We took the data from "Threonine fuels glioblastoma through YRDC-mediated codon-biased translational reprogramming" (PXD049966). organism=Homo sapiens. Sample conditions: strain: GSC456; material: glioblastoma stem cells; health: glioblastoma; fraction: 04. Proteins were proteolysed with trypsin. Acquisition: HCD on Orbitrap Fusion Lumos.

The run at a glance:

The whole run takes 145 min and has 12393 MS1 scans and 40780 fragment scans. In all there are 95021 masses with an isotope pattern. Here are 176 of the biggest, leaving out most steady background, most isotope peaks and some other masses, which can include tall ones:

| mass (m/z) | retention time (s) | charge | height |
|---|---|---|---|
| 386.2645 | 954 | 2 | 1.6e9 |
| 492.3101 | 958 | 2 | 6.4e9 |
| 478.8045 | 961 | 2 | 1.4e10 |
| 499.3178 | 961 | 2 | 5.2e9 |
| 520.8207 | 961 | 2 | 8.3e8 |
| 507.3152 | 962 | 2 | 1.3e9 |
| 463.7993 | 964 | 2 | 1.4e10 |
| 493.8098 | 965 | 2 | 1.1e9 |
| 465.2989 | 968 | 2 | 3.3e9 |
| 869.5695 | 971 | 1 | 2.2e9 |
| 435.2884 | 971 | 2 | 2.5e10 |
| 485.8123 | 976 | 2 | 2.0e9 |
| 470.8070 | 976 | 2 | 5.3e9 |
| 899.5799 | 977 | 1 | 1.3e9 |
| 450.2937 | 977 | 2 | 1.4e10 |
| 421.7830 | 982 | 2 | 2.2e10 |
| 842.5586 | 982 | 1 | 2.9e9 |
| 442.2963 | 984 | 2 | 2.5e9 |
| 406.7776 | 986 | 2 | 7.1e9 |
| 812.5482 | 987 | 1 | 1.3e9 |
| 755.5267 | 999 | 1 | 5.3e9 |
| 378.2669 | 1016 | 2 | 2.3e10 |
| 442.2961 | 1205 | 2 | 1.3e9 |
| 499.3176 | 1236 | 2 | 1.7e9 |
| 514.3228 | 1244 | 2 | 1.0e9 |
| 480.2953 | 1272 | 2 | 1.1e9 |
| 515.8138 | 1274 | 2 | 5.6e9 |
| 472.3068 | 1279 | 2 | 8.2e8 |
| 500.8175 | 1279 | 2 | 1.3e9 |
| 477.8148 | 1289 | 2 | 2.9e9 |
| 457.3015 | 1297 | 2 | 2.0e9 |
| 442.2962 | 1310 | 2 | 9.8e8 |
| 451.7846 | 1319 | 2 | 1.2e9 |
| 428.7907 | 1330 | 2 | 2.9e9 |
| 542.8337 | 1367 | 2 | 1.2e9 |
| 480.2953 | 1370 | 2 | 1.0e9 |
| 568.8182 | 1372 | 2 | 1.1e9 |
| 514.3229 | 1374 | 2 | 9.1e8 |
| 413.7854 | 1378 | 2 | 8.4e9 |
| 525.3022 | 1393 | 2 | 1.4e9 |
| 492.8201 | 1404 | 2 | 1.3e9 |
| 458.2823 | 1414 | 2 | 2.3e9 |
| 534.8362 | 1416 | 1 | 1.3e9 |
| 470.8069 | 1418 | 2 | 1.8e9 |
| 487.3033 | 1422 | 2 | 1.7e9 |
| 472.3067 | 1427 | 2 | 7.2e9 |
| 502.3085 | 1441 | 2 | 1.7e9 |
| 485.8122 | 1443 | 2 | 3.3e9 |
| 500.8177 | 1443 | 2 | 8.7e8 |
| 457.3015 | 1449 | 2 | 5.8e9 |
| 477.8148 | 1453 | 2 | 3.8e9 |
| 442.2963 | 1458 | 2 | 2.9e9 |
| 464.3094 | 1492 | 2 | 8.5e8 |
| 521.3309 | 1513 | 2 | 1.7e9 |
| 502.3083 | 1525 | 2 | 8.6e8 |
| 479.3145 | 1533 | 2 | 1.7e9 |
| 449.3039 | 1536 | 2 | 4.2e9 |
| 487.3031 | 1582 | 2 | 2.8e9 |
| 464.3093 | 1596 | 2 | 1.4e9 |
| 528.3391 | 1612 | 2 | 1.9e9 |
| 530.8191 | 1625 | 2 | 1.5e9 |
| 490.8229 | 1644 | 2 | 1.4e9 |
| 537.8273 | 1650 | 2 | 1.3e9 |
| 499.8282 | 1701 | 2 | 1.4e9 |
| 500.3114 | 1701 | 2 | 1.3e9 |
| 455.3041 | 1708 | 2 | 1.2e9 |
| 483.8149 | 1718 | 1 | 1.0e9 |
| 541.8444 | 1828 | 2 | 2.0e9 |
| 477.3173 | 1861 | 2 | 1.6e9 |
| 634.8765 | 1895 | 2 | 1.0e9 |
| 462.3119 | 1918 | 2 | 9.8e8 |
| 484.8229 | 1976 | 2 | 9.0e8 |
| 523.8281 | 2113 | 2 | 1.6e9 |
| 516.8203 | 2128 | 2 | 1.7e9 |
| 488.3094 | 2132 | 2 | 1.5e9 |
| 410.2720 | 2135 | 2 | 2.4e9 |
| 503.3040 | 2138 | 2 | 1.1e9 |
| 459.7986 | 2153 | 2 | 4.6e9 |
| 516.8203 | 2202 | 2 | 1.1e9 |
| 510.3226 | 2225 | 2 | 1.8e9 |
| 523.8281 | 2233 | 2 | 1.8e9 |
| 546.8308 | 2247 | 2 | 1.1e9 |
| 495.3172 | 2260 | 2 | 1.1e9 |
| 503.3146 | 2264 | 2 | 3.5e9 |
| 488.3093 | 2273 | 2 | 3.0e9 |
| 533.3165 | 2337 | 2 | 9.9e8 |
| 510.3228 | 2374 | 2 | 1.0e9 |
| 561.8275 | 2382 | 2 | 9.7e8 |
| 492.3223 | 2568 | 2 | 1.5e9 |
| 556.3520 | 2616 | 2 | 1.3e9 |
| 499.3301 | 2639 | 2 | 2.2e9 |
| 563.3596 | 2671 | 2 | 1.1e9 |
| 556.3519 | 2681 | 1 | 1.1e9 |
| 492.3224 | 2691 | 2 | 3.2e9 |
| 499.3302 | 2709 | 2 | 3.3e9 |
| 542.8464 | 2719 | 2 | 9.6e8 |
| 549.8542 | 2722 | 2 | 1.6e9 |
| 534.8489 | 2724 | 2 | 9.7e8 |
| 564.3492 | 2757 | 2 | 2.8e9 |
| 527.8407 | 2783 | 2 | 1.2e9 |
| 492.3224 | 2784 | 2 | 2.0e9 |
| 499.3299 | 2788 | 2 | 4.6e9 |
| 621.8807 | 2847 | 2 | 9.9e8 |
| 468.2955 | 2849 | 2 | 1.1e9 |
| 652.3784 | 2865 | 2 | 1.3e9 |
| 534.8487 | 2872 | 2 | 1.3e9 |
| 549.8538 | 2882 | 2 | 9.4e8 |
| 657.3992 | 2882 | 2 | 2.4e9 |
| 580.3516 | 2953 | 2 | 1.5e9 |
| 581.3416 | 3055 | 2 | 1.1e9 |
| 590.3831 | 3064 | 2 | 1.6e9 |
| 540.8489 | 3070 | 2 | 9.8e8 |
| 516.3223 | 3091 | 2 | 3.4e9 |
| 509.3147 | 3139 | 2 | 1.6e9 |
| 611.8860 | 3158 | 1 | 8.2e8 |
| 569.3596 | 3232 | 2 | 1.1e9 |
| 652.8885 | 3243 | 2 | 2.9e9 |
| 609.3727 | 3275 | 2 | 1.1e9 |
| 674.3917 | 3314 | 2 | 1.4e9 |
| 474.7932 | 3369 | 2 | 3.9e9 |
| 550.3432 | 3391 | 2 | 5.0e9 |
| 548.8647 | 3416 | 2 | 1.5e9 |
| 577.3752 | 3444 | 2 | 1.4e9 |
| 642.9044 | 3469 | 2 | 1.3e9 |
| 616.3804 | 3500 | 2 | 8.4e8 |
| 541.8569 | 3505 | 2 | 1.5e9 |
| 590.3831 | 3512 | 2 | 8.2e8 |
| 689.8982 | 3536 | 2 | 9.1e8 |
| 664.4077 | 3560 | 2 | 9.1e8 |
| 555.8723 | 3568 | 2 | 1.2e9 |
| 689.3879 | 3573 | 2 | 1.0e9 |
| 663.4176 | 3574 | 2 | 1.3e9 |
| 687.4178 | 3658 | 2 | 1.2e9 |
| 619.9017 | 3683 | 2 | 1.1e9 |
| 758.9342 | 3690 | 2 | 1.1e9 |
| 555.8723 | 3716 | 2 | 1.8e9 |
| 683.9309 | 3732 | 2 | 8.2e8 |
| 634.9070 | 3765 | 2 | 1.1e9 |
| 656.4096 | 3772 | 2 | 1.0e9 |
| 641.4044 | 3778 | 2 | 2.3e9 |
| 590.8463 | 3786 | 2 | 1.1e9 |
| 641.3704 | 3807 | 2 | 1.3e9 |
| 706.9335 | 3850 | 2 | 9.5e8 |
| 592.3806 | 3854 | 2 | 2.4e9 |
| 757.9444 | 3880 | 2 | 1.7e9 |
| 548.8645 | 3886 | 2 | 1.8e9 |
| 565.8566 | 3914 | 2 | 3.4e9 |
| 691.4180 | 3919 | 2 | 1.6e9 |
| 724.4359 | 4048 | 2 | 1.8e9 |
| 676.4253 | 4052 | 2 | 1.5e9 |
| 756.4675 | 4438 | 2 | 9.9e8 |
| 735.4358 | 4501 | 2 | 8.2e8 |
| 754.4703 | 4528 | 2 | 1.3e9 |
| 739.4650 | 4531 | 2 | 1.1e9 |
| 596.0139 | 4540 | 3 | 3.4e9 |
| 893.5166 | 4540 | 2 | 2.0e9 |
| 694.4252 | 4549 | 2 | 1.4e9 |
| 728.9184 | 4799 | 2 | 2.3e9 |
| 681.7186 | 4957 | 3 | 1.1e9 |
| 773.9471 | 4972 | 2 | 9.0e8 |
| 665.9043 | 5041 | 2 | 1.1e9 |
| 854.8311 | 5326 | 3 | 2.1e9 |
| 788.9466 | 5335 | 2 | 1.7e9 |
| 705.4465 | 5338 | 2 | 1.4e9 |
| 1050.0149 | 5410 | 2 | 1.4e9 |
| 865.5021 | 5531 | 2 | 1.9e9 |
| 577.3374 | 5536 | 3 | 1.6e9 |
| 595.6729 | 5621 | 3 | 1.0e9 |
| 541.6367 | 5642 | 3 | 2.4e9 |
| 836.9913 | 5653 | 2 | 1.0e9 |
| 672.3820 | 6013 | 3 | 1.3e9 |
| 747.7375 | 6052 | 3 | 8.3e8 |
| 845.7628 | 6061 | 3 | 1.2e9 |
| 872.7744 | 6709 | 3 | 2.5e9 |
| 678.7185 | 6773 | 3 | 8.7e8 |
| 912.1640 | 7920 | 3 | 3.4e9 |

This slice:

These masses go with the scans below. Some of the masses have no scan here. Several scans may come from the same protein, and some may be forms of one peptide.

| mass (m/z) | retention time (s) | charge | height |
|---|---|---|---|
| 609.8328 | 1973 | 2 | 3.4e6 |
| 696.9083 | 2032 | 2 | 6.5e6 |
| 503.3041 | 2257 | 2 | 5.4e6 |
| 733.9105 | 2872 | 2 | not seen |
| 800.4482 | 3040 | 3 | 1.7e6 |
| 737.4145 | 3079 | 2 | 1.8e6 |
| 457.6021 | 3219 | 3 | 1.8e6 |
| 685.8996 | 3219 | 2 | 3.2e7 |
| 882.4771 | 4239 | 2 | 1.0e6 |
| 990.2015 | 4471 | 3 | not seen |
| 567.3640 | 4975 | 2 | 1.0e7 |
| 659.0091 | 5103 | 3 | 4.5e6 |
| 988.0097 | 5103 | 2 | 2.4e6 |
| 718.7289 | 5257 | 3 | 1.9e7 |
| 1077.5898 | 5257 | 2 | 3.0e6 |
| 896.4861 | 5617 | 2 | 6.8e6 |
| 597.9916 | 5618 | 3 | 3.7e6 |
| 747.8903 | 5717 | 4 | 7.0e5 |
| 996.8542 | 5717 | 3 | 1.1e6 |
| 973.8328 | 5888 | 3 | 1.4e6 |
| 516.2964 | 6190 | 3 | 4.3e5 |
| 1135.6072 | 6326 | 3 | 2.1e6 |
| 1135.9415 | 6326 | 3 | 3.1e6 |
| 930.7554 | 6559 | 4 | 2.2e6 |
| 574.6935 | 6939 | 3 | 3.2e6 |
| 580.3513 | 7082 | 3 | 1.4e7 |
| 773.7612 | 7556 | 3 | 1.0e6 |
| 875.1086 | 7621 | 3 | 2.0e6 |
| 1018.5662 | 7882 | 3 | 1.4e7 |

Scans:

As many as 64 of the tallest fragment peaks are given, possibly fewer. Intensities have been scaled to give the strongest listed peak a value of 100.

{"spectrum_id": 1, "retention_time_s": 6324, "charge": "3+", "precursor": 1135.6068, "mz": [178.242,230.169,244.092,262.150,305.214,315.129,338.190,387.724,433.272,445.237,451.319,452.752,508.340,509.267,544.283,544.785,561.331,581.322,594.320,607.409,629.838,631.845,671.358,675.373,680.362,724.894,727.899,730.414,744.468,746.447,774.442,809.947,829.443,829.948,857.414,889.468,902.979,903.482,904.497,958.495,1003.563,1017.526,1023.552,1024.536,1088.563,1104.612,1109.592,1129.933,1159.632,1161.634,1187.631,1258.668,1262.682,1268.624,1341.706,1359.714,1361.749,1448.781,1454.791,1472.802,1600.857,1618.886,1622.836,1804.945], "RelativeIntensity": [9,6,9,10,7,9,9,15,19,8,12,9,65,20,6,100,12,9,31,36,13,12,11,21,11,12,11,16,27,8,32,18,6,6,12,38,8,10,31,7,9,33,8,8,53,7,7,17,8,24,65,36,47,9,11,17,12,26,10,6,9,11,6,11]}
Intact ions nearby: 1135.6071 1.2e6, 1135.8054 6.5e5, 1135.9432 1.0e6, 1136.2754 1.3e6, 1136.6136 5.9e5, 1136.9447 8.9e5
Peak identities: 244.092 (internal DQ) | 305.214 (intact tag) | 315.129 (internal DQA) | 433.272 (b(1)) | 451.319 (y(1)) | 452.752 (y(5)²⁺) | 508.340 (y(2)) | 561.331 (b(2)) | 581.322 (y(8)²⁺) | 607.409 (y(3)) | 631.845 (y(9)²⁺) | 675.373 (b(3)) | 724.894 (y(11)²⁺) | 744.468 (y(4)) | 746.447 (a(4)) | 774.442 (b(4)) | 809.947 (y(13)²⁺) | 889.468 (b(5)) | 902.979 (y(15)²⁺) | 903.482 (y(15)²⁺ iso1) | 904.497 (y(5)) | 958.495 (y(16)-NH3²⁺) | 1003.563 (y(6)) | 1017.526 (b(6)) | 1023.552 (y(17)²⁺) | 1088.563 (b(7)) | 1104.612 (y(7)) | 1109.592 (y(19)²⁺) | 1129.933 (p-NH3³⁺) | 1159.632 (a(8)) | 1161.634 (y(8)) | 1187.631 (b(8)) | 1258.668 (b(9)) | 1262.682 (y(9)) | 1341.706 (b(10)-H2O) | 1359.714 (b(10)) | 1361.749 (y(10)) | 1448.781 (y(11)) | 1454.791 (b(11)-H2O) | 1472.802 (b(11)) | 1600.857 (b(12)) | 1618.886 (y(13)) | 1804.945 (y(15))
Possible peptides:
  [TMTpro]-QQNVDQAVATLQGEGLSVTGTVC[Carbamidomethyl]HVGK[TMTpro], 99%

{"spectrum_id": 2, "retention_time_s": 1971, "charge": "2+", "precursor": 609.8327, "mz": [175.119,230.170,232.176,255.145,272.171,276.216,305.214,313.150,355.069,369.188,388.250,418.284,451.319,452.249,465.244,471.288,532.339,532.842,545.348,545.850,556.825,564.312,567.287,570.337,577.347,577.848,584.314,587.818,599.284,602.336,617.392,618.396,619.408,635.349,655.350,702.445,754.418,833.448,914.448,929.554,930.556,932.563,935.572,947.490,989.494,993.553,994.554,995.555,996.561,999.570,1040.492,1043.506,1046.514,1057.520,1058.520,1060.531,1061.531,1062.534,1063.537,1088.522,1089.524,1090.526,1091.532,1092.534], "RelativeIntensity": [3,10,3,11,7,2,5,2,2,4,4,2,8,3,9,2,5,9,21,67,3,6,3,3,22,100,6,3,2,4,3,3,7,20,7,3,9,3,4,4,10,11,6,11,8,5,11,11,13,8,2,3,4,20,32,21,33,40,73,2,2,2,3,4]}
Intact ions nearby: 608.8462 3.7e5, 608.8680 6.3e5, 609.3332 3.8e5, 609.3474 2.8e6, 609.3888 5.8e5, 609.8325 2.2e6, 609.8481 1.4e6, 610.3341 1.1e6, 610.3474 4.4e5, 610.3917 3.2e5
Peak identities: 175.119 (y(1)) | 255.145 (y(2)-NH3) | 272.171 (y(2)) | 305.214 (intact tag) | 369.188 (y(3)-NH3) | 465.244 (b(1)) | 564.312 (b(2)) | 567.287 (y(5)-NH3) | 584.314 (y(5)) | 635.349 (b(3)) | 655.350 (y(6)) | 754.418 (y(7)) | 833.448 (b(5)) | 947.490 (b(6))
Possible peptides:
  [TMTpro]-C[Carbamidomethyl]VAPTNPR, 80%
  none of these, 20%

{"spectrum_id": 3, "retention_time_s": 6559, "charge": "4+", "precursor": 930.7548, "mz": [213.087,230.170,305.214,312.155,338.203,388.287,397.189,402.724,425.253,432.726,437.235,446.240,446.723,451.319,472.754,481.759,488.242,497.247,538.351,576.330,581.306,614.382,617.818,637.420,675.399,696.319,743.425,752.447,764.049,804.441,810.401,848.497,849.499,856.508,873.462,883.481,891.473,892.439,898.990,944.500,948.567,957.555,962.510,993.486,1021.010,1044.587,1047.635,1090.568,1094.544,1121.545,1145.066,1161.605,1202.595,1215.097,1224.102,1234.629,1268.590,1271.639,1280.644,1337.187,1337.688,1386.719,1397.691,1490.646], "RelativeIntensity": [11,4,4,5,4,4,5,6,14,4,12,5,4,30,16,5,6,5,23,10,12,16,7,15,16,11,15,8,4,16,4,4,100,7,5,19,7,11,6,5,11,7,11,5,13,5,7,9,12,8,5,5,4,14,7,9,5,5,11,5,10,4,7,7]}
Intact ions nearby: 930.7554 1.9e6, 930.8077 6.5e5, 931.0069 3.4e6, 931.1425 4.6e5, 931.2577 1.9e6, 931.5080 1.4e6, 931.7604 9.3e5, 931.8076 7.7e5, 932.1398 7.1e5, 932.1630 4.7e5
Peak identities: 213.087 (internal PD) | 305.214 (intact tag) | 312.155 (internal VPD) | 425.253 (y(5)²⁺) | 451.319 (y(1)) | 538.351 (y(2)) | 576.330 (b(3)) | 637.420 (y(3)) | 675.399 (b(4)) | 752.447 (y(4)) | 804.441 (b(5)) | 849.499 (y(5)) | 873.462 (b(6)-H2O) | 883.481 (b(12)²⁺) | 891.473 (b(6)) | 944.500 (b(7)-H2O) | 948.567 (y(6)) | 962.510 (b(7)) | 1021.010 (b(14)²⁺) | 1047.635 (y(7)) | 1090.568 (b(8)) | 1094.544 (b(15)²⁺) | 1145.066 (b(16)²⁺) | 1161.605 (b(9)) | 1215.097 (b(18)-H2O²⁺) | 1224.102 (b(18)²⁺) | 1271.639 (b(19)-H2O²⁺) | 1280.644 (b(19)²⁺) | 1337.187 (b(20)²⁺) | 1337.688 (b(20)²⁺ iso1) | 1386.719 (b(21)²⁺)
Possible peptides:
  [TMTpro]-AEAVESAQAGDK[TMTpro]C[Carbamidomethyl]DFTGTLIVVPDVSK[TMTpro], 99%
Probable co-eluting peptide: [TMTpro]-EM[Oxidation]DPVTQLYTM[Oxidation]TSTLEYK[TMTpro] (3+, m/z 930.81): 614.382 (y(2)) | 696.319 (b(3)) | 743.425 (y(3)) | 856.508 (y(4)) | 892.439 (b(5)) | 957.555 (y(5)) | 993.486 (b(6)) | 1044.587 (y(6)) | 1121.545 (b(7)) | 1234.629 (b(8)) | 1397.691 (b(9))

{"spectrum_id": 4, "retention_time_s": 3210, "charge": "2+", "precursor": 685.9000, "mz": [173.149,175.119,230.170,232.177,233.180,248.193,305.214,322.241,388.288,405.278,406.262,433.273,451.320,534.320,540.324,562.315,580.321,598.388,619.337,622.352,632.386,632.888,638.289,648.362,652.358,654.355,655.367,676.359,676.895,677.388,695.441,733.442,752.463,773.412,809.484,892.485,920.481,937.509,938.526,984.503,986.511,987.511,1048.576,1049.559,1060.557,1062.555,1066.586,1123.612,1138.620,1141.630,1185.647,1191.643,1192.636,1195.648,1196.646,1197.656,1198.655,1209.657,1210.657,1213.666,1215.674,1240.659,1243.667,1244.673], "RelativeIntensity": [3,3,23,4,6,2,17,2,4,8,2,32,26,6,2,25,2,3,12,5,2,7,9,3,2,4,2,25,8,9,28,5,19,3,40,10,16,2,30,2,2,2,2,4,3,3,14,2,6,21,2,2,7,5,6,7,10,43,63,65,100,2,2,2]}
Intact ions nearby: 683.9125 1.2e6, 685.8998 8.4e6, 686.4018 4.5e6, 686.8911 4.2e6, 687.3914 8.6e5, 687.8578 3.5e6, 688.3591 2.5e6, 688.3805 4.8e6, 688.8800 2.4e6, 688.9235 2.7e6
Peak identities: 305.214 (intact tag) | 405.278 (a(1)) | 433.273 (b(1)) | 451.320 (y(1)) | 534.320 (a(2)) | 562.315 (b(2)) | 598.388 (y(2)) | 619.337 (b(3)) | 648.362 (a(4)) | 676.359 (b(4)) | 676.895 (p-H2O²⁺) | 677.388 (p-NH3²⁺) | 695.441 (y(3)) | 752.463 (y(4)) | 773.412 (b(5)) | 809.484 (y(5)) | 892.485 (a(6)) | 920.481 (b(6)) | 938.526 (y(6))
Possible peptides:
  [TMTpro]-QEGGPFK[TMTpro], 99%

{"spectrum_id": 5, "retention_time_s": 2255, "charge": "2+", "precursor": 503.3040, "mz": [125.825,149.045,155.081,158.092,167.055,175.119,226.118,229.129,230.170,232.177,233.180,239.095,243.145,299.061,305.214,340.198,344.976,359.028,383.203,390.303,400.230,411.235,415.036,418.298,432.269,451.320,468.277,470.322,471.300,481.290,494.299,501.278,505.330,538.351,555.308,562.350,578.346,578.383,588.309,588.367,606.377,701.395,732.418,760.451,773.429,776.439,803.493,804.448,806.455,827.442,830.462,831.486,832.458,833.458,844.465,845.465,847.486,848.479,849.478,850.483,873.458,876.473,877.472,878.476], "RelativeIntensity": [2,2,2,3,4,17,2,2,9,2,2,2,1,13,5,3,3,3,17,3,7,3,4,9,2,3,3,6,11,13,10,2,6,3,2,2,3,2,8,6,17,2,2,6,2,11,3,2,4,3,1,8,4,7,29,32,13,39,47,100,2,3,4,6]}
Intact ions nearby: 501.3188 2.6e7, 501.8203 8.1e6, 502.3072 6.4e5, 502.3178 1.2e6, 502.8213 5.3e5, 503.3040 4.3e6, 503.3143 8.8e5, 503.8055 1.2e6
Peak identities: 158.092 (y(1)-NH3) | 175.119 (y(1)) | 226.118 (internal PGA) | 229.129 (y(2)-NH3) | 305.214 (intact tag) | 383.203 (y(4)-NH3) | 390.303 (a(1)) | 400.230 (y(4)) | 418.298 (b(1)) | 494.299 (p-H2O²⁺) | 501.278 (y(5)) | 505.330 (b(2)) | 578.383 (a(3)) | 588.309 (y(6)) | 588.367 (b(3)-H2O) | 606.377 (b(3)) | 760.451 (b(5)) | 803.493 (a(6)) | 831.486 (b(6))
Possible peptides:
  [TMTpro]-LSTPGAR, 98%

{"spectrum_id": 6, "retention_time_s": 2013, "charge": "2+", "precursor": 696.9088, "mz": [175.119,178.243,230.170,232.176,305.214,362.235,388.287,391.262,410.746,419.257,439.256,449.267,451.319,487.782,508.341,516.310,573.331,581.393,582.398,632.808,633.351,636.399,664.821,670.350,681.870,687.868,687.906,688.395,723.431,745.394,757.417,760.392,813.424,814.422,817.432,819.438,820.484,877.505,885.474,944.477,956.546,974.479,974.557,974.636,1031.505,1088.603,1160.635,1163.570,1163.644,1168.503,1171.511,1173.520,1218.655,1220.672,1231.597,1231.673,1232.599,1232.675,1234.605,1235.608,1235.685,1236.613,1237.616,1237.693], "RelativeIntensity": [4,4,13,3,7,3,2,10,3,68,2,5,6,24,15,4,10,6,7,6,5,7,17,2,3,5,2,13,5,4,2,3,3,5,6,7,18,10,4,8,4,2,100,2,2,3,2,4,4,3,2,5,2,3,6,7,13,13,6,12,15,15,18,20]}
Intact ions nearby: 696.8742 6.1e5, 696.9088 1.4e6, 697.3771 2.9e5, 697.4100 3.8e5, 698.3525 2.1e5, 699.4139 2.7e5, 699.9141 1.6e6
Peak identities: 305.214 (intact tag) | 391.262 (a(1)) | 410.746 (y(5)²⁺) | 419.257 (b(1)) | 439.256 (y(6)²⁺) | 451.319 (y(1)) | 487.782 (y(7)²⁺) | 508.341 (y(2)) | 516.310 (b(2)) | 573.331 (b(3)) | 636.399 (y(3)) | 687.906 (p-H2O²⁺) | 688.395 (p-NH3²⁺) | 723.431 (y(4)) | 757.417 (b(5)) | 820.484 (y(5)) | 877.505 (y(6)) | 885.474 (b(6)) | 956.546 (y(7)-H2O) | 974.557 (y(7))
Possible peptides:
  [TMTpro]-NPGPSQGK[TMTpro], 99%

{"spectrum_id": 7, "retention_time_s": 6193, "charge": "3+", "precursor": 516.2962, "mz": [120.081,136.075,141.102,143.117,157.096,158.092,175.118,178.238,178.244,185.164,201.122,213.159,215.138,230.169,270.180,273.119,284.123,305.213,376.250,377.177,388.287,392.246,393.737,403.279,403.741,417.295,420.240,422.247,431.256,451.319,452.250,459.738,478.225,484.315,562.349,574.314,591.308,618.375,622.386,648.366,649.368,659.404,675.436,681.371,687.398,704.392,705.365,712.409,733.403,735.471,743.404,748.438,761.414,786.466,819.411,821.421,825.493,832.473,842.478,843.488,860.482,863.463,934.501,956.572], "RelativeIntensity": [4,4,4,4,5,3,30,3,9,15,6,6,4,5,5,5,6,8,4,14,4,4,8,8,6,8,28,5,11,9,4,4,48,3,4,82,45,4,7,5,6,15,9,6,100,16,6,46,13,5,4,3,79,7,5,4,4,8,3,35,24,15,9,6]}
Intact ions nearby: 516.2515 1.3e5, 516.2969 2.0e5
Peak identities: 157.096 (internal VG) | 158.092 (y(1)-NH3) | 175.118 (y(1)) | 185.164 (internal IV-CO) | 213.159 (internal IV) | 215.138 (internal LT) | 270.180 (internal GIV) | 273.119 (y(2)-NH3) | 305.213 (intact tag) | 377.177 (y(3)) | 392.246 (a(1)) | 420.240 (b(1)) | 478.225 (y(4)) | 574.314 (b(3)) | 591.308 (y(5)) | 659.404 (a(4)) | 687.398 (b(4)) | 704.392 (y(6)) | 743.404 (y(7)-H2O) | 761.414 (y(7)) | 786.466 (b(5)) | 842.478 (y(8)-H2O) | 843.488 (b(6)) | 860.482 (y(8)) | 956.572 (b(7))
Possible peptides:
  [TMTpro]-DPGIVGLLTSDR, 99%

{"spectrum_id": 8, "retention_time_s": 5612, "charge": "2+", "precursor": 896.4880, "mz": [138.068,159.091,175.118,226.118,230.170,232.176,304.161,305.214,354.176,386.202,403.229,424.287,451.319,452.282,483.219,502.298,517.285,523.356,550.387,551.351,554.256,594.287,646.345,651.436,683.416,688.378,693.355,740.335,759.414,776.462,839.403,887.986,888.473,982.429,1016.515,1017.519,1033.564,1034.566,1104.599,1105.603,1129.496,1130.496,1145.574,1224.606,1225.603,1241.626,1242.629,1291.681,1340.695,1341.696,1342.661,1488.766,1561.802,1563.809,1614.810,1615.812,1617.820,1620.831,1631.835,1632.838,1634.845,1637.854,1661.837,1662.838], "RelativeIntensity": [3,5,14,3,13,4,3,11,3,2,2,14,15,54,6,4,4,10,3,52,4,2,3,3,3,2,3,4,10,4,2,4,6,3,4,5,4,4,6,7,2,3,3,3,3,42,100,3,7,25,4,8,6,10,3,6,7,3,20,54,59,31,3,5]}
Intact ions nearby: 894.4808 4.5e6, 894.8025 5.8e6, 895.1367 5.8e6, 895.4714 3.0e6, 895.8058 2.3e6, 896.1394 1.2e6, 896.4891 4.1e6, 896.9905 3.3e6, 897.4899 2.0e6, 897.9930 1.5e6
Peak identities: 159.091 (W immonium) | 175.118 (y(1)) | 304.161 (y(2)) | 305.214 (intact tag) | 354.176 (internal PQQ) | 386.202 (y(3)-NH3) | 403.229 (y(3)) | 424.287 (a(1)) | 452.282 (b(1)) | 483.219 (internal PQQE) | 502.298 (y(4)) | 523.356 (a(2)) | 551.351 (b(2)) | 554.256 (internal PQQEA) | 688.378 (y(5)) | 740.335 (internal PQQEAW) | 759.414 (y(6)) | 776.462 (b(4)) | 1016.515 (y(8)) | 1033.564 (b(6)) | 1034.566 (b(6) iso1) | 1104.599 (b(7)) | 1105.603 (b(7) iso1) | 1224.606 (y(10)-NH3) | 1225.603 (y(10)-NH3 iso1) | 1241.626 (y(10)) | 1340.695 (y(11))
Possible peptides:
  [TMTpro]-FVPQQEAWVVER, 99%

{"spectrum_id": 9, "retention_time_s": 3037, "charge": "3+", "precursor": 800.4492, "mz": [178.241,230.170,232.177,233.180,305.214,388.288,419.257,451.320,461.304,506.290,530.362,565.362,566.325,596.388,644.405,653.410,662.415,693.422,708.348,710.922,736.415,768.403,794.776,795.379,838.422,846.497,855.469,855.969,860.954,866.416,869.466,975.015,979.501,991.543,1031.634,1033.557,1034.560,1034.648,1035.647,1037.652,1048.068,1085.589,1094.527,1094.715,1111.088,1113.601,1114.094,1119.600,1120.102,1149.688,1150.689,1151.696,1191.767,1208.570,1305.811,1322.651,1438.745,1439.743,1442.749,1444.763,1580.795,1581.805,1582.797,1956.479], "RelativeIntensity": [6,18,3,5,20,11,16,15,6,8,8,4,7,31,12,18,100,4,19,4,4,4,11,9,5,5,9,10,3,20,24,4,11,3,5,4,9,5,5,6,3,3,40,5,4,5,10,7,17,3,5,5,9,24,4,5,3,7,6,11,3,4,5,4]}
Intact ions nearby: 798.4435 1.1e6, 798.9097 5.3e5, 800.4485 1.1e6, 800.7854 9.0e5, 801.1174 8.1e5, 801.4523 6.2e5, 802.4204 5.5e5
Peak identities: 305.214 (intact tag) | 419.257 (b(1)) | 451.320 (y(1)) | 506.290 (b(2)) | 530.362 (internal PK[TMTpro]) | 565.362 (y(2)) | 596.388 (y(5)²⁺) | 644.405 (y(3)-H2O) | 653.410 (y(6)²⁺) | 662.415 (y(3)) | 708.348 (b(4)) | 710.922 (y(7)²⁺) | 794.776 (p-NH3³⁺) | 795.379 (b(5)) | 838.422 (a(6)) | 846.497 (y(10)²⁺) | 860.954 (b(11)-NH3²⁺) | 866.416 (b(6)) | 869.466 (b(11)²⁺) | 975.015 (b(13)²⁺) | 979.501 (b(7)) | 1094.527 (b(8)) | 1094.715 (y(4)) | 1191.767 (y(5)) | 1208.570 (b(9)) | 1305.811 (y(6))
Possible peptides:
  [TMTpro]-NSSDSAIDNPK[TMTpro]PNK[TMTpro], 99%

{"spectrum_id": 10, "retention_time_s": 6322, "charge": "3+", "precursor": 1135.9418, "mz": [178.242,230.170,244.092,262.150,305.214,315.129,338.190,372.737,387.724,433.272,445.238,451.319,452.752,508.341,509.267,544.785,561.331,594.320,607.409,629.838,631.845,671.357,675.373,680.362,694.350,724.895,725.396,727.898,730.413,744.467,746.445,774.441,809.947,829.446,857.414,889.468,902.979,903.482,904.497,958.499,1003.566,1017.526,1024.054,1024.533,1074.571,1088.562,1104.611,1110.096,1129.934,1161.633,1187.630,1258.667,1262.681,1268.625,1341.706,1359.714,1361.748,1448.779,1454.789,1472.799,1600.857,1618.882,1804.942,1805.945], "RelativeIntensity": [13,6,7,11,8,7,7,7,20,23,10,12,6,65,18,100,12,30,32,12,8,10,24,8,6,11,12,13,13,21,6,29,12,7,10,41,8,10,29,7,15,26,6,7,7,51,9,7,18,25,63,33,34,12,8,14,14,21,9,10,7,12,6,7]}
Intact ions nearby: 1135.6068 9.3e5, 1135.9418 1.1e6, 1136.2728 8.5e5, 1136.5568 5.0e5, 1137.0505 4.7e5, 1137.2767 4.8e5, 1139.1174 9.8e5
Peak identities: 244.092 (internal DQ) | 305.214 (intact tag) | 315.129 (internal DQA) | 372.737 (y(4)²⁺) | 433.272 (b(1)) | 451.319 (y(1)) | 452.752 (y(5)²⁺) | 508.341 (y(2)) | 561.331 (b(2)) | 607.409 (y(3)) | 631.845 (y(9)²⁺) | 675.373 (b(3)) | 724.895 (y(11)²⁺) | 725.396 (y(11)²⁺ iso1) | 744.467 (y(4)) | 746.445 (a(4)) | 774.441 (b(4)) | 809.947 (y(13)²⁺) | 889.468 (b(5)) | 902.979 (y(15)²⁺) | 903.482 (y(15)²⁺ iso1) | 904.497 (y(5)) | 958.499 (y(16)-NH3²⁺) | 1003.566 (y(6)) | 1017.526 (b(6)) | 1088.562 (b(7)) | 1104.611 (y(7)) | 1129.934 (p-NH3³⁺) | 1161.633 (y(8)) | 1187.630 (b(8)) | 1258.667 (b(9)) | 1262.681 (y(9)) | 1341.706 (b(10)-H2O) | 1359.714 (b(10)) | 1361.748 (y(10)) | 1448.779 (y(11)) | 1454.789 (b(11)-H2O) | 1472.799 (b(11)) | 1600.857 (b(12)) | 1618.882 (y(13)) | 1804.942 (y(15)) | 1805.945 (y(15) iso1)
Possible peptides:
  [TMTpro]-QQNVDQAVATLQGEGLSVTGTVC[Carbamidomethyl]HVGK[TMTpro] at M+1, 99%

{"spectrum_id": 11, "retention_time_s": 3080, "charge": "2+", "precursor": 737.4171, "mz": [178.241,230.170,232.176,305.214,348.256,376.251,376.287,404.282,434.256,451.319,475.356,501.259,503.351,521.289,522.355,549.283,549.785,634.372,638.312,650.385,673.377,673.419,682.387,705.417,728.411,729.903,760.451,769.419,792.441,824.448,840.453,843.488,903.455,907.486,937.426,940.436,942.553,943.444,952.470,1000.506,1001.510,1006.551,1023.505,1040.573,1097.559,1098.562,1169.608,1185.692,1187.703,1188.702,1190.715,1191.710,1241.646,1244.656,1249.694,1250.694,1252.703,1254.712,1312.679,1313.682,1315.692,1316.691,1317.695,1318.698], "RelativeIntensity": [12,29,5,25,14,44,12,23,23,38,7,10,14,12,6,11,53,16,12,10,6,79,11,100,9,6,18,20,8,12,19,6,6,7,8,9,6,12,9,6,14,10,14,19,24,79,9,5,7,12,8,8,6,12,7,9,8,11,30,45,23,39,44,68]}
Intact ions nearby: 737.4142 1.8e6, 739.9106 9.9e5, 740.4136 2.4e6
Peak identities: 305.214 (intact tag) | 434.256 (b(1)) | 451.319 (y(1)) | 521.289 (b(2)) | 522.355 (y(2)) | 634.372 (b(3)) | 682.387 (y(3)) | 728.411 (p-H2O²⁺) | 769.419 (y(4)) | 792.441 (b(5)) | 840.453 (y(5)) | 952.470 (b(6)) | 1023.505 (b(7)) | 1040.573 (y(7))
Possible peptides:
  [TMTpro]-ESLASC[Carbamidomethyl]AK[TMTpro], 99%

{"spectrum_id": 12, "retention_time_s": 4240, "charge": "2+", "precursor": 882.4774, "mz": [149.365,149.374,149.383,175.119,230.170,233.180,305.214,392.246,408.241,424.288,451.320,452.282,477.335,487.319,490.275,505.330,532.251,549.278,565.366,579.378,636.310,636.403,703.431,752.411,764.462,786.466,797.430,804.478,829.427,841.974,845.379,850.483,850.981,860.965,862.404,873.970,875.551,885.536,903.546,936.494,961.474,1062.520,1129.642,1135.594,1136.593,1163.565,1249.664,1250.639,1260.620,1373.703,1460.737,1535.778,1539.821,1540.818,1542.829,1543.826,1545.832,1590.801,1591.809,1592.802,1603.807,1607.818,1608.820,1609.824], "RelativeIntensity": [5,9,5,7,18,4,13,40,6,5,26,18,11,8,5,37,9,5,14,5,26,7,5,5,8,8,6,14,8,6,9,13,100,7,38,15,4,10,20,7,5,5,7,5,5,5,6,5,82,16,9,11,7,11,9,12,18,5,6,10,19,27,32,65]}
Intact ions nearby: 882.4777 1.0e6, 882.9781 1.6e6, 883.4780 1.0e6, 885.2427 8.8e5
Peak identities: 305.214 (intact tag) | 424.288 (a(1)) | 451.320 (y(1)) | 452.282 (b(1)) | 565.366 (b(2)) | 636.403 (b(3)) | 764.462 (b(4)) | 850.483 (p-CH4SO²⁺) | 873.970 (p-NH3²⁺) | 936.494 (y(6)-CH4SO) | 1135.594 (y(8)-CH4SO) | 1136.593 (y(8)-CH4SO iso1)
Possible peptides:
  [TMTpro]-FLAQGTM[Oxidation]EDK[TMTpro], 90%

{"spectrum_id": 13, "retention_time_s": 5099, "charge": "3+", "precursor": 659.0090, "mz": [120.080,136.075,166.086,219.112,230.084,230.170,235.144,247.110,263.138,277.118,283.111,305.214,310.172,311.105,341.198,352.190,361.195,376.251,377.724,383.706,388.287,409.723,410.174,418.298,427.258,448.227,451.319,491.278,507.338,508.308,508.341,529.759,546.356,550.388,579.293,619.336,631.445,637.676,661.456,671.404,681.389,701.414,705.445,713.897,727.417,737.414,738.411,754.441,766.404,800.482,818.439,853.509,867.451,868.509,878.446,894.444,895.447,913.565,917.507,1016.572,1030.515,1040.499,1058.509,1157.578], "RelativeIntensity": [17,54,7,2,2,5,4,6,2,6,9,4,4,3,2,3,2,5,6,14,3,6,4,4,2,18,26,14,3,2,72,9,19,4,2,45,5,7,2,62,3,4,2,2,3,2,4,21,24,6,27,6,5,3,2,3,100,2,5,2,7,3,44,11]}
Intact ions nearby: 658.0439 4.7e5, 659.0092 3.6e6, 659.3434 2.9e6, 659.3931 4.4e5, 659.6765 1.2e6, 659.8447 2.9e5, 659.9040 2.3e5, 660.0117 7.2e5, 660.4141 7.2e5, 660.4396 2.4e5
Peak identities: 120.080 (F immonium) | 136.075 (Y immonium) | 235.144 (internal YV-CO) | 247.110 (internal VM[Oxidation]) | 263.138 (internal YV) | 277.118 (internal FE) | 283.111 (internal M[Oxidation]Y-CO) | 305.214 (intact tag) | 311.105 (internal M[Oxidation]Y) | 376.251 (b(1)) | 377.724 (y(4)-CH4SO²⁺) | 409.723 (y(4)²⁺) | 410.174 (internal YVM[Oxidation]) | 451.319 (y(1)) | 491.278 (b(2)) | 508.341 (y(2)) | 619.336 (b(3)) | 637.676 (p-CH4SO³⁺) | 671.404 (y(3)) | 738.411 (a(4)) | 754.441 (y(4)-CH4SO) | 766.404 (b(4)) | 818.439 (y(4)) | 853.509 (y(5)-CH4SO) | 867.451 (a(5)) | 895.447 (b(5)) | 917.507 (y(5)) | 1016.572 (y(6)-CH4SO) | 1030.515 (a(6)) | 1040.499 (b(6)-H2O) | 1058.509 (b(6)) | 1157.578 (b(7))
Possible peptides:
  [TMTpro]-ADQFEYVM[Oxidation]YGK[TMTpro], 99%

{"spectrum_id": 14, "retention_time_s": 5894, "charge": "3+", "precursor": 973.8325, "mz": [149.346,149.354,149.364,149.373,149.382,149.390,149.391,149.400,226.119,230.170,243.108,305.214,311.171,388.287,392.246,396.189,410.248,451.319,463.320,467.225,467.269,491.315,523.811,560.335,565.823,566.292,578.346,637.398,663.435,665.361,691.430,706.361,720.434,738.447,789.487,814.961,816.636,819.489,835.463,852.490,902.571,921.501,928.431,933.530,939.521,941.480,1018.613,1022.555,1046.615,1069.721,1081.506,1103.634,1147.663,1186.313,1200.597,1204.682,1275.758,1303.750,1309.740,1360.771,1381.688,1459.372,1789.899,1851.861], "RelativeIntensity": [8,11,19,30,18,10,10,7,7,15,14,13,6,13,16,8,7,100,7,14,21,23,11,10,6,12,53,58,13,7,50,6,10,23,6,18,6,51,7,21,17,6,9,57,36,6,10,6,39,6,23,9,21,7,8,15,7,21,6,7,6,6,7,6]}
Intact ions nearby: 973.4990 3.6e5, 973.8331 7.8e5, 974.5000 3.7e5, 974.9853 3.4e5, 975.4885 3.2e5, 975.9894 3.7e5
Peak identities: 243.108 (internal QN) | 305.214 (intact tag) | 392.246 (b(1)) | 451.319 (y(1)) | 463.320 (a(2)) | 491.315 (b(2)) | 560.335 (b(3)-H2O) | 578.346 (b(3)) | 637.398 (y(2)) | 663.435 (a(4)) | 691.430 (b(4)) | 720.434 (y(3)-H2O) | 738.447 (y(3)) | 819.489 (b(5)) | 835.463 (y(4)-NH3) | 852.490 (y(4)) | 928.431 (y(14)-NH3²⁺) | 933.530 (b(6)) | 939.521 (y(5)) | 1022.555 (y(6)-CH4SO) | 1046.615 (b(7)) | 1147.663 (b(8)) | 1200.597 (y(7)) | 1204.682 (b(9)) | 1275.758 (a(10)) | 1303.750 (b(10)) | 1360.771 (b(11))
Possible peptides:
  [TMTpro]-SVSIQNITGVGNDENM[Oxidation]SNTWK[TMTpro] at M+1, 99%

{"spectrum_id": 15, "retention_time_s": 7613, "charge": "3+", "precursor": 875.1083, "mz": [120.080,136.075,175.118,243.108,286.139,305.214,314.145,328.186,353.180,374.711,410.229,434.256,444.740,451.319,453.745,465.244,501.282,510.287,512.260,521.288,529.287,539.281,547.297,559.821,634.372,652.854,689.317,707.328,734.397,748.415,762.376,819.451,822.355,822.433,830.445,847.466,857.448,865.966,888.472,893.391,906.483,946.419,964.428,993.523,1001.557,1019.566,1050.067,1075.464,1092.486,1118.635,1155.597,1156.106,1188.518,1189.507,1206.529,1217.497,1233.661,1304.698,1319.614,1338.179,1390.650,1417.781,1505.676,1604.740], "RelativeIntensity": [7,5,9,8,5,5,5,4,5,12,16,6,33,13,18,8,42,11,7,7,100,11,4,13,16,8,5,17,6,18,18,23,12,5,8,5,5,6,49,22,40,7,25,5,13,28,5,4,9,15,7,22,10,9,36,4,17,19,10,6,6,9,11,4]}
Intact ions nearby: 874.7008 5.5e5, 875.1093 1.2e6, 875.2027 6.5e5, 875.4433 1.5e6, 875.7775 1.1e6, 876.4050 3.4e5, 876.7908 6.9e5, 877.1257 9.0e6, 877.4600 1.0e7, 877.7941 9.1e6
Peak identities: 175.118 (y(1)) | 243.108 (internal NQ) | 286.139 (internal VDA) | 305.214 (intact tag) | 314.145 (internal NQA) | 328.186 (internal IVD) | 434.256 (b(1)) | 521.288 (b(2)) | 529.287 (y(4)-H2O) | 547.297 (y(4)) | 634.372 (b(3)) | 707.328 (y(5)) | 748.415 (b(4)) | 819.451 (b(5)) | 822.355 (y(6)) | 888.472 (b(6)-H2O) | 893.391 (y(7)) | 906.483 (b(6)) | 946.419 (y(8)-H2O) | 964.428 (y(8)) | 1001.557 (b(7)-H2O) | 1019.566 (b(7)) | 1075.464 (y(9)-NH3) | 1092.486 (y(9)) | 1118.635 (b(8)) | 1188.518 (y(10)-H2O) | 1189.507 (y(10)-NH3) | 1206.529 (y(10)) | 1233.661 (b(9)) | 1304.698 (b(10)) | 1319.614 (y(11)) | 1390.650 (y(12)) | 1417.781 (b(11)) | 1505.676 (y(13)) | 1604.740 (y(14))
Possible peptides:
  [TMTpro]-ESLNASIVDAINQAADC[Carbamidomethyl]W[Oxidation]GIR, 70%
  none of these, 30%

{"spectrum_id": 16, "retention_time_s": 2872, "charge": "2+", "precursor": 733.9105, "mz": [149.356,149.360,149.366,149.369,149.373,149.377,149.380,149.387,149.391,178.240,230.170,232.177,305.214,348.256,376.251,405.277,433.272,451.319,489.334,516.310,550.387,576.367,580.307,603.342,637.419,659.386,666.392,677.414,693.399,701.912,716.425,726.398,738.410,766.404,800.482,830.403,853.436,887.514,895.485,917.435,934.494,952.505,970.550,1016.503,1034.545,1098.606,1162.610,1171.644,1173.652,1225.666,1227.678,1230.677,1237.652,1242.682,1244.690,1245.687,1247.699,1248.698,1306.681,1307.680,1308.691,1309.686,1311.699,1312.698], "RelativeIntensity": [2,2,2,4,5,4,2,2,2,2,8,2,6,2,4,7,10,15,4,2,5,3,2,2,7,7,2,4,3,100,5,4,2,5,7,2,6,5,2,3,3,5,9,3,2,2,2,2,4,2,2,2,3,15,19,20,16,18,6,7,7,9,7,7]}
Peak identities: 305.214 (intact tag) | 405.277 (a(1)) | 433.272 (b(1)) | 451.319 (y(1)) | 516.310 (b(2)-CH4SO) | 550.387 (y(2)) | 580.307 (b(2)) | 603.342 (b(3)-CH4SO) | 637.419 (y(3)) | 701.912 (p-CH4SO²⁺) | 766.404 (b(4)-CH4SO) | 800.482 (y(4)) | 830.403 (b(4)) | 853.436 (b(5)-CH4SO) | 887.514 (y(5)) | 917.435 (b(5)) | 952.505 (b(6)-CH4SO) | 970.550 (y(6)-CH4SO) | 1016.503 (b(6)) | 1034.545 (y(6))
Possible peptides:
  [TMTpro]-QM[Oxidation]SYSVK[TMTpro], 99%

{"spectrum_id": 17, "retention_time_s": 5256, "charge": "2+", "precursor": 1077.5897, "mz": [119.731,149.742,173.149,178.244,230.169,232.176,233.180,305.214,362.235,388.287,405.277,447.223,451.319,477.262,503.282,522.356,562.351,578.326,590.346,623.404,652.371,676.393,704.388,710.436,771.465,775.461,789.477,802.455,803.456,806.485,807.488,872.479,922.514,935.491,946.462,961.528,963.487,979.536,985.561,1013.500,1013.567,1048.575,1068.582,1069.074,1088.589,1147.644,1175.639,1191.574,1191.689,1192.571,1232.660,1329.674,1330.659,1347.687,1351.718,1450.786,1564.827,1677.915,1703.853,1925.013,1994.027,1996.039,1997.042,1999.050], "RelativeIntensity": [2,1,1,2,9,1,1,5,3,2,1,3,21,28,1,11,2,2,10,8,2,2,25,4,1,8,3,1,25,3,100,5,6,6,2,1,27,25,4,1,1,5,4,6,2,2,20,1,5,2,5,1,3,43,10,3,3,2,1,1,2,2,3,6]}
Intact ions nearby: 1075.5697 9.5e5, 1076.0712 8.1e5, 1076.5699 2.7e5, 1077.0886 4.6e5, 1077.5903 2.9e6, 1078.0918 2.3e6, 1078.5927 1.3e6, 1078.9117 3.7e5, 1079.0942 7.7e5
Peak identities: 305.214 (intact tag) | 362.235 (b(1)) | 451.319 (y(1)) | 477.262 (b(2)) | 522.356 (y(2)) | 562.351 (a(3)) | 590.346 (b(3)) | 623.404 (y(3)) | 676.393 (a(4)) | 704.388 (b(4)) | 710.436 (y(4)) | 775.461 (a(5)) | 789.477 (y(5)-H2O) | 803.456 (b(5)) | 807.488 (y(5)) | 922.514 (y(6)) | 935.491 (a(6)) | 946.462 (b(6)-NH3) | 961.528 (y(7)-H2O) | 963.487 (b(6)) | 979.536 (y(7)) | 1068.582 (p-H2O²⁺) | 1069.074 (p-NH3²⁺) | 1147.644 (a(8)) | 1175.639 (b(8)) | 1191.689 (y(9)) | 1232.660 (b(9)) | 1329.674 (b(10)-H2O) | 1330.659 (b(10)-NH3) | 1347.687 (b(10)) | 1351.718 (y(10)) | 1450.786 (y(11)) | 1564.827 (y(12)) | 1677.915 (y(13)) | 1703.853 (b(14))
Possible peptides:
  [TMTpro]-GDINVC[Carbamidomethyl]IVGDPSTAK[TMTpro], 99%

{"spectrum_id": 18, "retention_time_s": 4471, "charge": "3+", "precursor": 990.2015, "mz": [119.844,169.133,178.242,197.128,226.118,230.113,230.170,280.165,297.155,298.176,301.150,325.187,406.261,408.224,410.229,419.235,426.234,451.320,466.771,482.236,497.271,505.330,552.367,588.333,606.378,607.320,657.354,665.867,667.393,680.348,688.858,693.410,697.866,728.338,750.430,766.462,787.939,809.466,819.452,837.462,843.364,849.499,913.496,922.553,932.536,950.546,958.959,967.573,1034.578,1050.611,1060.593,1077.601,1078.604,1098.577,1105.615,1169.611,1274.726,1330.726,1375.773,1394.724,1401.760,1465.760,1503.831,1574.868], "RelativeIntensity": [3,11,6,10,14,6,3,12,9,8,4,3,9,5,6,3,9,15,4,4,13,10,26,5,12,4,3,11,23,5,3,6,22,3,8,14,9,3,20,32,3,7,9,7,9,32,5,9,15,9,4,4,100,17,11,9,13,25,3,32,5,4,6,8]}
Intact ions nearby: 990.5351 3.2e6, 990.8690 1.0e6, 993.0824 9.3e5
Peak identities: 169.133 (internal PV-CO) | 197.128 (internal PV) | 226.118 (internal QP) | 230.113 (internal TQ) | 280.165 (internal PVT-H2O) | 297.155 (internal QAP) | 298.176 (internal PVT) | 301.150 (internal TQA) | 325.187 (internal QPV) | 406.261 (b(1)) | 426.234 (internal SIQP) | 451.320 (y(1)) | 482.236 (internal PQAGQ) | 497.271 (internal PVTQA) | 505.330 (b(2)) | 552.367 (y(2)) | 606.378 (b(3)) | 665.867 (y(10)-CH4SO²⁺) | 667.393 (y(3)) | 688.858 (y(10)-H2O²⁺) | 693.410 (b(4)) | 697.866 (y(10)²⁺) | 750.430 (b(5)) | 766.462 (y(4)) | 809.466 (a(6)) | 819.452 (b(6)-H2O) | 837.462 (b(6)) | 849.499 (y(5)-CH4SO) | 913.496 (y(5)) | 922.553 (a(7)) | 932.536 (b(7)-H2O) | 950.546 (b(7)) | 1034.578 (y(7)-CH4SO) | 1050.611 (a(8)) | 1060.593 (b(8)-H2O) | 1078.604 (b(8)) | 1098.577 (y(7)) | 1105.615 (y(8)-CH4SO) | 1169.611 (y(8)) | 1274.726 (b(10)) | 1330.726 (y(10)-CH4SO) | 1375.773 (b(11)) | 1394.724 (y(10)) | 1401.760 (y(11)-CH4SO) | 1465.760 (y(11)) | 1503.831 (b(12)) | 1574.868 (b(13))
Possible peptides:
  [TMTpro]-TVTSGSIQPVTQAPQAGQM[Oxidation]VDTK[TMTpro], 99%

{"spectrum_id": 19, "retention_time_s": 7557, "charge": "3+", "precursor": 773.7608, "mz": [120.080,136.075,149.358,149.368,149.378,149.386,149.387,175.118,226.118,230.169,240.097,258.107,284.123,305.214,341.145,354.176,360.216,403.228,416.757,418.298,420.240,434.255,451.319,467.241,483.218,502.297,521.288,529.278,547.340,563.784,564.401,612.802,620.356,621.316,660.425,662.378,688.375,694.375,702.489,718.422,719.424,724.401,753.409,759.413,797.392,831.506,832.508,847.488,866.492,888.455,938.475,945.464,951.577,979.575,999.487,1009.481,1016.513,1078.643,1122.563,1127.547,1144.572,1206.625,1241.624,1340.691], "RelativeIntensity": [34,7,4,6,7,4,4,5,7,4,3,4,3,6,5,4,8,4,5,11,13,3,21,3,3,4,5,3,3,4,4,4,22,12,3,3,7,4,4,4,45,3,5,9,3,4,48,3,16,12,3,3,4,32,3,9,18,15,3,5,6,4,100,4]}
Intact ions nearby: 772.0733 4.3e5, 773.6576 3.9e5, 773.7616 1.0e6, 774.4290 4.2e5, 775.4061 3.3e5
Relative to scan 8, the neutral mass is about 527.30 Da heavier. Shared peaks include scan 8's y(1), y(3), y(4), y(5), y(6), y(8), y(10) and y(11). Shifted by that mass: that scan's b(1) to 979.575 (b(6) here), b(2) to 1078.643 (b(7) here).
Peak identities: 120.080 (F immonium) | 175.118 (y(1)) | 226.118 (internal PQ) | 240.097 (internal QE-H2O) | 258.107 (internal QE) | 305.214 (intact tag) | 354.176 (internal PQQ) | 403.228 (y(3)) | 420.240 (b(1)) | 483.218 (internal PQQE) | 502.297 (y(4)) | 521.288 (b(2)) | 563.784 (y(9)-H2O²⁺) | 612.802 (y(10)-NH3²⁺) | 620.356 (b(3)) | 621.316 (y(10)²⁺) | 688.375 (y(5)) | 719.424 (b(4)) | 759.413 (y(6)) | 832.508 (b(5)) | 888.455 (y(7)) | 951.577 (a(6)) | 979.575 (b(6)) | 999.487 (y(8)-NH3) | 1016.513 (y(8)) | 1078.643 (b(7)) | 1127.547 (y(9)-NH3) | 1144.572 (y(9)) | 1241.624 (y(10)) | 1340.691 (y(11))
Possible peptides:
  [TMTpro]-N[Deamidated]TVVLFVPQQEAWVVER, 99%

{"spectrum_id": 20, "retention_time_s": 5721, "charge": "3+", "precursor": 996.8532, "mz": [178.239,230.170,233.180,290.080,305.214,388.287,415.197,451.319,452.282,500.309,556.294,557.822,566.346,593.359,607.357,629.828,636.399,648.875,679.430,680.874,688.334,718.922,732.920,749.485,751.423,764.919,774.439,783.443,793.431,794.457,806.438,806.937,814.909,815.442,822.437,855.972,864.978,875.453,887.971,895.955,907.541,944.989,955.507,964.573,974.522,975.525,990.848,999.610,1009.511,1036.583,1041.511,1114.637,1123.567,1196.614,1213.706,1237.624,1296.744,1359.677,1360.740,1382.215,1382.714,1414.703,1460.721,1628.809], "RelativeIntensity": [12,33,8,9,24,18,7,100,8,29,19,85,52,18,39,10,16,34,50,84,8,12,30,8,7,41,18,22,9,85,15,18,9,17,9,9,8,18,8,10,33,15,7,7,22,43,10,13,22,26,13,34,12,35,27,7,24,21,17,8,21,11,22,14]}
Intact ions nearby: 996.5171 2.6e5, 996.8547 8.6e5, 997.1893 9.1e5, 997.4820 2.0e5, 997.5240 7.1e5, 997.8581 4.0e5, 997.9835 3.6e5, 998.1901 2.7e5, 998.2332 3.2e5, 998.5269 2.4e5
Peak identities: 290.080 (internal C[Carbamidomethyl]E) | 305.214 (intact tag) | 415.197 (internal VM[Oxidation]PA) | 451.319 (y(1)) | 452.282 (b(1)) | 500.309 (b(3)²⁺) | 557.822 (b(4)²⁺) | 566.346 (y(2)) | 607.357 (b(5)²⁺) | 679.430 (y(3)) | 680.874 (b(6)²⁺) | 764.919 (b(8)²⁺) | 794.457 (y(4)) | 806.438 (b(9)-H2O²⁺) | 806.937 (b(9)-H2O²⁺ iso1) | 814.909 (y(11)²⁺) | 815.442 (b(9)²⁺) | 887.971 (b(10)-H2O²⁺) | 907.541 (y(5)) | 975.525 (p-CH4SO³⁺) | 990.848 (p-H2O³⁺) | 999.610 (b(3)) | 1036.583 (y(6)) | 1041.511 (b(12)²⁺) | 1114.637 (b(4)) | 1196.614 (y(7)) | 1213.706 (b(5)) | 1296.744 (b(6)-CH4SO) | 1359.677 (y(8)) | 1360.740 (b(6)) | 1460.721 (y(9)) | 1628.809 (y(11))
Possible peptides:
  [TMTpro]-FK[TMTpro]DDVM[Oxidation]PATYC[Carbamidomethyl]EIDLDK[TMTpro], 99%

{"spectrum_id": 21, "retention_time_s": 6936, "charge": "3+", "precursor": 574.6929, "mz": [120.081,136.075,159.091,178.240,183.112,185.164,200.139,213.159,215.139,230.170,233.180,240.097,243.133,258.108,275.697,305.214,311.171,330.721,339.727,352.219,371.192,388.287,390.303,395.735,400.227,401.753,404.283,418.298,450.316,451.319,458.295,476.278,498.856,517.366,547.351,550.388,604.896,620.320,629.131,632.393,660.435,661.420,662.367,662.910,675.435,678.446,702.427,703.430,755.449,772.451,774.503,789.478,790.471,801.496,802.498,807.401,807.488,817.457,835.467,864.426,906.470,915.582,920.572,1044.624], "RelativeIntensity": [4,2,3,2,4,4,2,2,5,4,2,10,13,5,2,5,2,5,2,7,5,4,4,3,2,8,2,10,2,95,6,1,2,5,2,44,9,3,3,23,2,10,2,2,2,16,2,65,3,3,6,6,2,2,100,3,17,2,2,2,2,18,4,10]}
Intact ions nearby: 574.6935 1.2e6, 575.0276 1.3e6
Peak identities: 185.164 (internal VI-CO) | 213.159 (internal VI) | 215.139 (internal IE-CO) | 240.097 (internal EQ-H2O) | 243.133 (internal IE) | 258.108 (internal EQ) | 275.697 (y(2)²⁺) | 305.214 (intact tag) | 339.727 (y(3)²⁺) | 371.192 (internal IEQ) | 390.303 (a(1)) | 395.735 (y(4)-NH3²⁺) | 418.298 (b(1)) | 451.319 (y(1)) | 517.366 (b(2)) | 550.388 (y(2)) | 632.393 (b(3)) | 660.435 (y(3)-H2O) | 661.420 (y(3)-NH3) | 675.435 (a(4)) | 678.446 (y(3)) | 703.430 (b(4)) | 774.503 (a(5)) | 789.478 (y(4)-H2O) | 802.498 (b(5)) | 807.488 (y(4)) | 915.582 (b(6)) | 920.572 (y(5)) | 1044.624 (b(7))
Possible peptides:
  [TMTpro]-IVDAVIEQVK[TMTpro], 99%

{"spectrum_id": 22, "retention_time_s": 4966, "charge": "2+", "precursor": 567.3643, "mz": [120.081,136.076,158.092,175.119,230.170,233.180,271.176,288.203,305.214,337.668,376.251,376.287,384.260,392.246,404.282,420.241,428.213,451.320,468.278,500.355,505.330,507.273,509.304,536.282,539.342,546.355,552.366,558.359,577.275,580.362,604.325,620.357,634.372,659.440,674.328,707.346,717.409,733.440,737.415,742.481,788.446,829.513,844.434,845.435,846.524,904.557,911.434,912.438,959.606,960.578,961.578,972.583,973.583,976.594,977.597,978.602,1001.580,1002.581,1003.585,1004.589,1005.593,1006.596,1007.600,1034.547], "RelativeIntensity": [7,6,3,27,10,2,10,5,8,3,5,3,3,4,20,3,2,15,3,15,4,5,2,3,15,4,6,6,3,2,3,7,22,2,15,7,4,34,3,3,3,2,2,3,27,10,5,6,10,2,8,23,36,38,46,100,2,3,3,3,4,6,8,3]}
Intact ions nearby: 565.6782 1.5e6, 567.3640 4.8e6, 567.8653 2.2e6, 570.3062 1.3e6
Peak identities: 158.092 (y(1)-NH3) | 175.119 (y(1)) | 271.176 (y(2)-NH3) | 288.203 (y(2)) | 305.214 (intact tag) | 384.260 (y(3)-NH3) | 392.246 (b(1)) | 500.355 (y(4)) | 505.330 (b(2)) | 558.359 (p-H2O²⁺) | 634.372 (b(3)) | 733.440 (b(4)) | 742.481 (y(6)) | 846.524 (b(5)) | 959.606 (b(6))
Possible peptides:
  [TMTpro]-SLEVILR, 99%

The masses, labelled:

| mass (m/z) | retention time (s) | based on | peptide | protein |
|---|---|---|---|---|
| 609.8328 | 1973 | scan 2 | [TMTpro]-C[Carbamidomethyl]VAPTNPR (uncertain) | MCM6, if the peptide is right |
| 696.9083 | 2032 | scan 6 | [TMTpro]-NPGPSQGK[TMTpro] | ATRX |
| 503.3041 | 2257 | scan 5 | [TMTpro]-LSTPGAR | MCM6 |
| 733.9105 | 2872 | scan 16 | [TMTpro]-QM[Oxidation]SYSVK[TMTpro] | TM9SF3 |
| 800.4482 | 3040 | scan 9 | [TMTpro]-NSSDSAIDNPK[TMTpro]PNK[TMTpro] | ATRX |
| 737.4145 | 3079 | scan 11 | [TMTpro]-ESLASC[Carbamidomethyl]AK[TMTpro] | AKAP13 |
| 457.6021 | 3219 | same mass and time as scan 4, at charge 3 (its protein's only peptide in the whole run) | [TMTpro]-QEGGPFK[TMTpro] | MRPL32 (rests on one peptide) |
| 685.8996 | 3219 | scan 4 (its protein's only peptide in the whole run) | [TMTpro]-QEGGPFK[TMTpro] | MRPL32 (rests on one peptide) |
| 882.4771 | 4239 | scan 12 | [TMTpro]-FLAQGTM[Oxidation]EDK[TMTpro] | ATRX |
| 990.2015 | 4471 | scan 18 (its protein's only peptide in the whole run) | [TMTpro]-TVTSGSIQPVTQAPQAGQM[Oxidation]VDTK[TMTpro] | RAB11FIP5 (rests on one peptide) |
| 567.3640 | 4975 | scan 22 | [TMTpro]-SLEVILR | MCM6 |
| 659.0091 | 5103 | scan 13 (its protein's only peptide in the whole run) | [TMTpro]-ADQFEYVM[Oxidation]YGK[TMTpro] | POLR2H (rests on one peptide) |
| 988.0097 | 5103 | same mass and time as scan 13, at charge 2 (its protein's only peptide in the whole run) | [TMTpro]-ADQFEYVM[Oxidation]YGK[TMTpro] | POLR2H (rests on one peptide) |
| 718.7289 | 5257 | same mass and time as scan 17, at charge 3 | [TMTpro]-GDINVC[Carbamidomethyl]IVGDPSTAK[TMTpro] | MCM6 |
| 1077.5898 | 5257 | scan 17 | [TMTpro]-GDINVC[Carbamidomethyl]IVGDPSTAK[TMTpro] | MCM6 |
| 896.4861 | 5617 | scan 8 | [TMTpro]-FVPQQEAWVVER | STOML2 |
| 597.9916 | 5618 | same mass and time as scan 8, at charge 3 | [TMTpro]-FVPQQEAWVVER | STOML2 |
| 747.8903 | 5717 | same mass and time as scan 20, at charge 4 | [TMTpro]-FK[TMTpro]DDVM[Oxidation]PATYC[Carbamidomethyl]EIDLDK[TMTpro] | TM9SF3 |
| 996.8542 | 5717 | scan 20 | [TMTpro]-FK[TMTpro]DDVM[Oxidation]PATYC[Carbamidomethyl]EIDLDK[TMTpro] | TM9SF3 |
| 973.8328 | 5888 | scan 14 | [TMTpro]-SVSIQNITGVGNDENM[Oxidation]SNTWK[TMTpro] at M+1 | AKAP13 |
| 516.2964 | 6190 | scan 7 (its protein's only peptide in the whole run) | [TMTpro]-DPGIVGLLTSDR | AMDHD2 (rests on one peptide) |
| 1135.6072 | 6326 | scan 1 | [TMTpro]-QQNVDQAVATLQGEGLSVTGTVC[Carbamidomethyl]HVGK[TMTpro] | DHRS4L2 (or a close relative) |
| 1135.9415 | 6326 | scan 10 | [TMTpro]-QQNVDQAVATLQGEGLSVTGTVC[Carbamidomethyl]HVGK[TMTpro] at M+1 | DHRS4L2 (or a close relative) |
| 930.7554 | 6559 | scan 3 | [TMTpro]-AEAVESAQAGDK[TMTpro]C[Carbamidomethyl]DFTGTLIVVPDVSK[TMTpro] | MCM6 |
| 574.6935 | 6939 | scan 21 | [TMTpro]-IVDAVIEQVK[TMTpro] | AKAP13 |
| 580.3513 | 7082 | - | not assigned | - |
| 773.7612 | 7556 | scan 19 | [TMTpro]-N[Deamidated]TVVLFVPQQEAWVVER | STOML2 |
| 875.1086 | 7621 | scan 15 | [TMTpro]-ESLNASIVDAINQAADC[Carbamidomethyl]W[Oxidation]GIR (uncertain) | STOML2, if the peptide is right |
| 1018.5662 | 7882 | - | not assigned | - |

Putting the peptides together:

- Scans 3, 5, 17 and 22: 4 peptides of DNA replication licensing factor MCM6 (MCM6, Q14566). These scans cover residues 223-263 and 388-402 of its 821 residues. Scan 2 may belong here too.
- Scans 6, 9 and 12: 3 peptides of Transcriptional regulator ATRX (ATRX, P46100). These scans cover residues 702-715, 2165-2174 and 2483-2490 of its 2492 residues.
- Scans 8 and 19: 2 peptides of Stomatin-like protein 2, mitochondrial (STOML2, Q9UJZ1). These scans cover residues 35-51 of its 356 residues. Scan 15 may belong here too.
- Scans 11, 14 and 21: 3 peptides of A-kinase anchor protein 13 (AKAP13, Q12802). These scans cover residues 1255-1264, 1833-1840 and 1904-1924 of its 2813 residues.
- Scans 16 and 20: 2 peptides of Transmembrane 9 superfamily member 3 (TM9SF3, Q9HD45). These scans cover residues 98-114 and 190-196 of its 589 residues.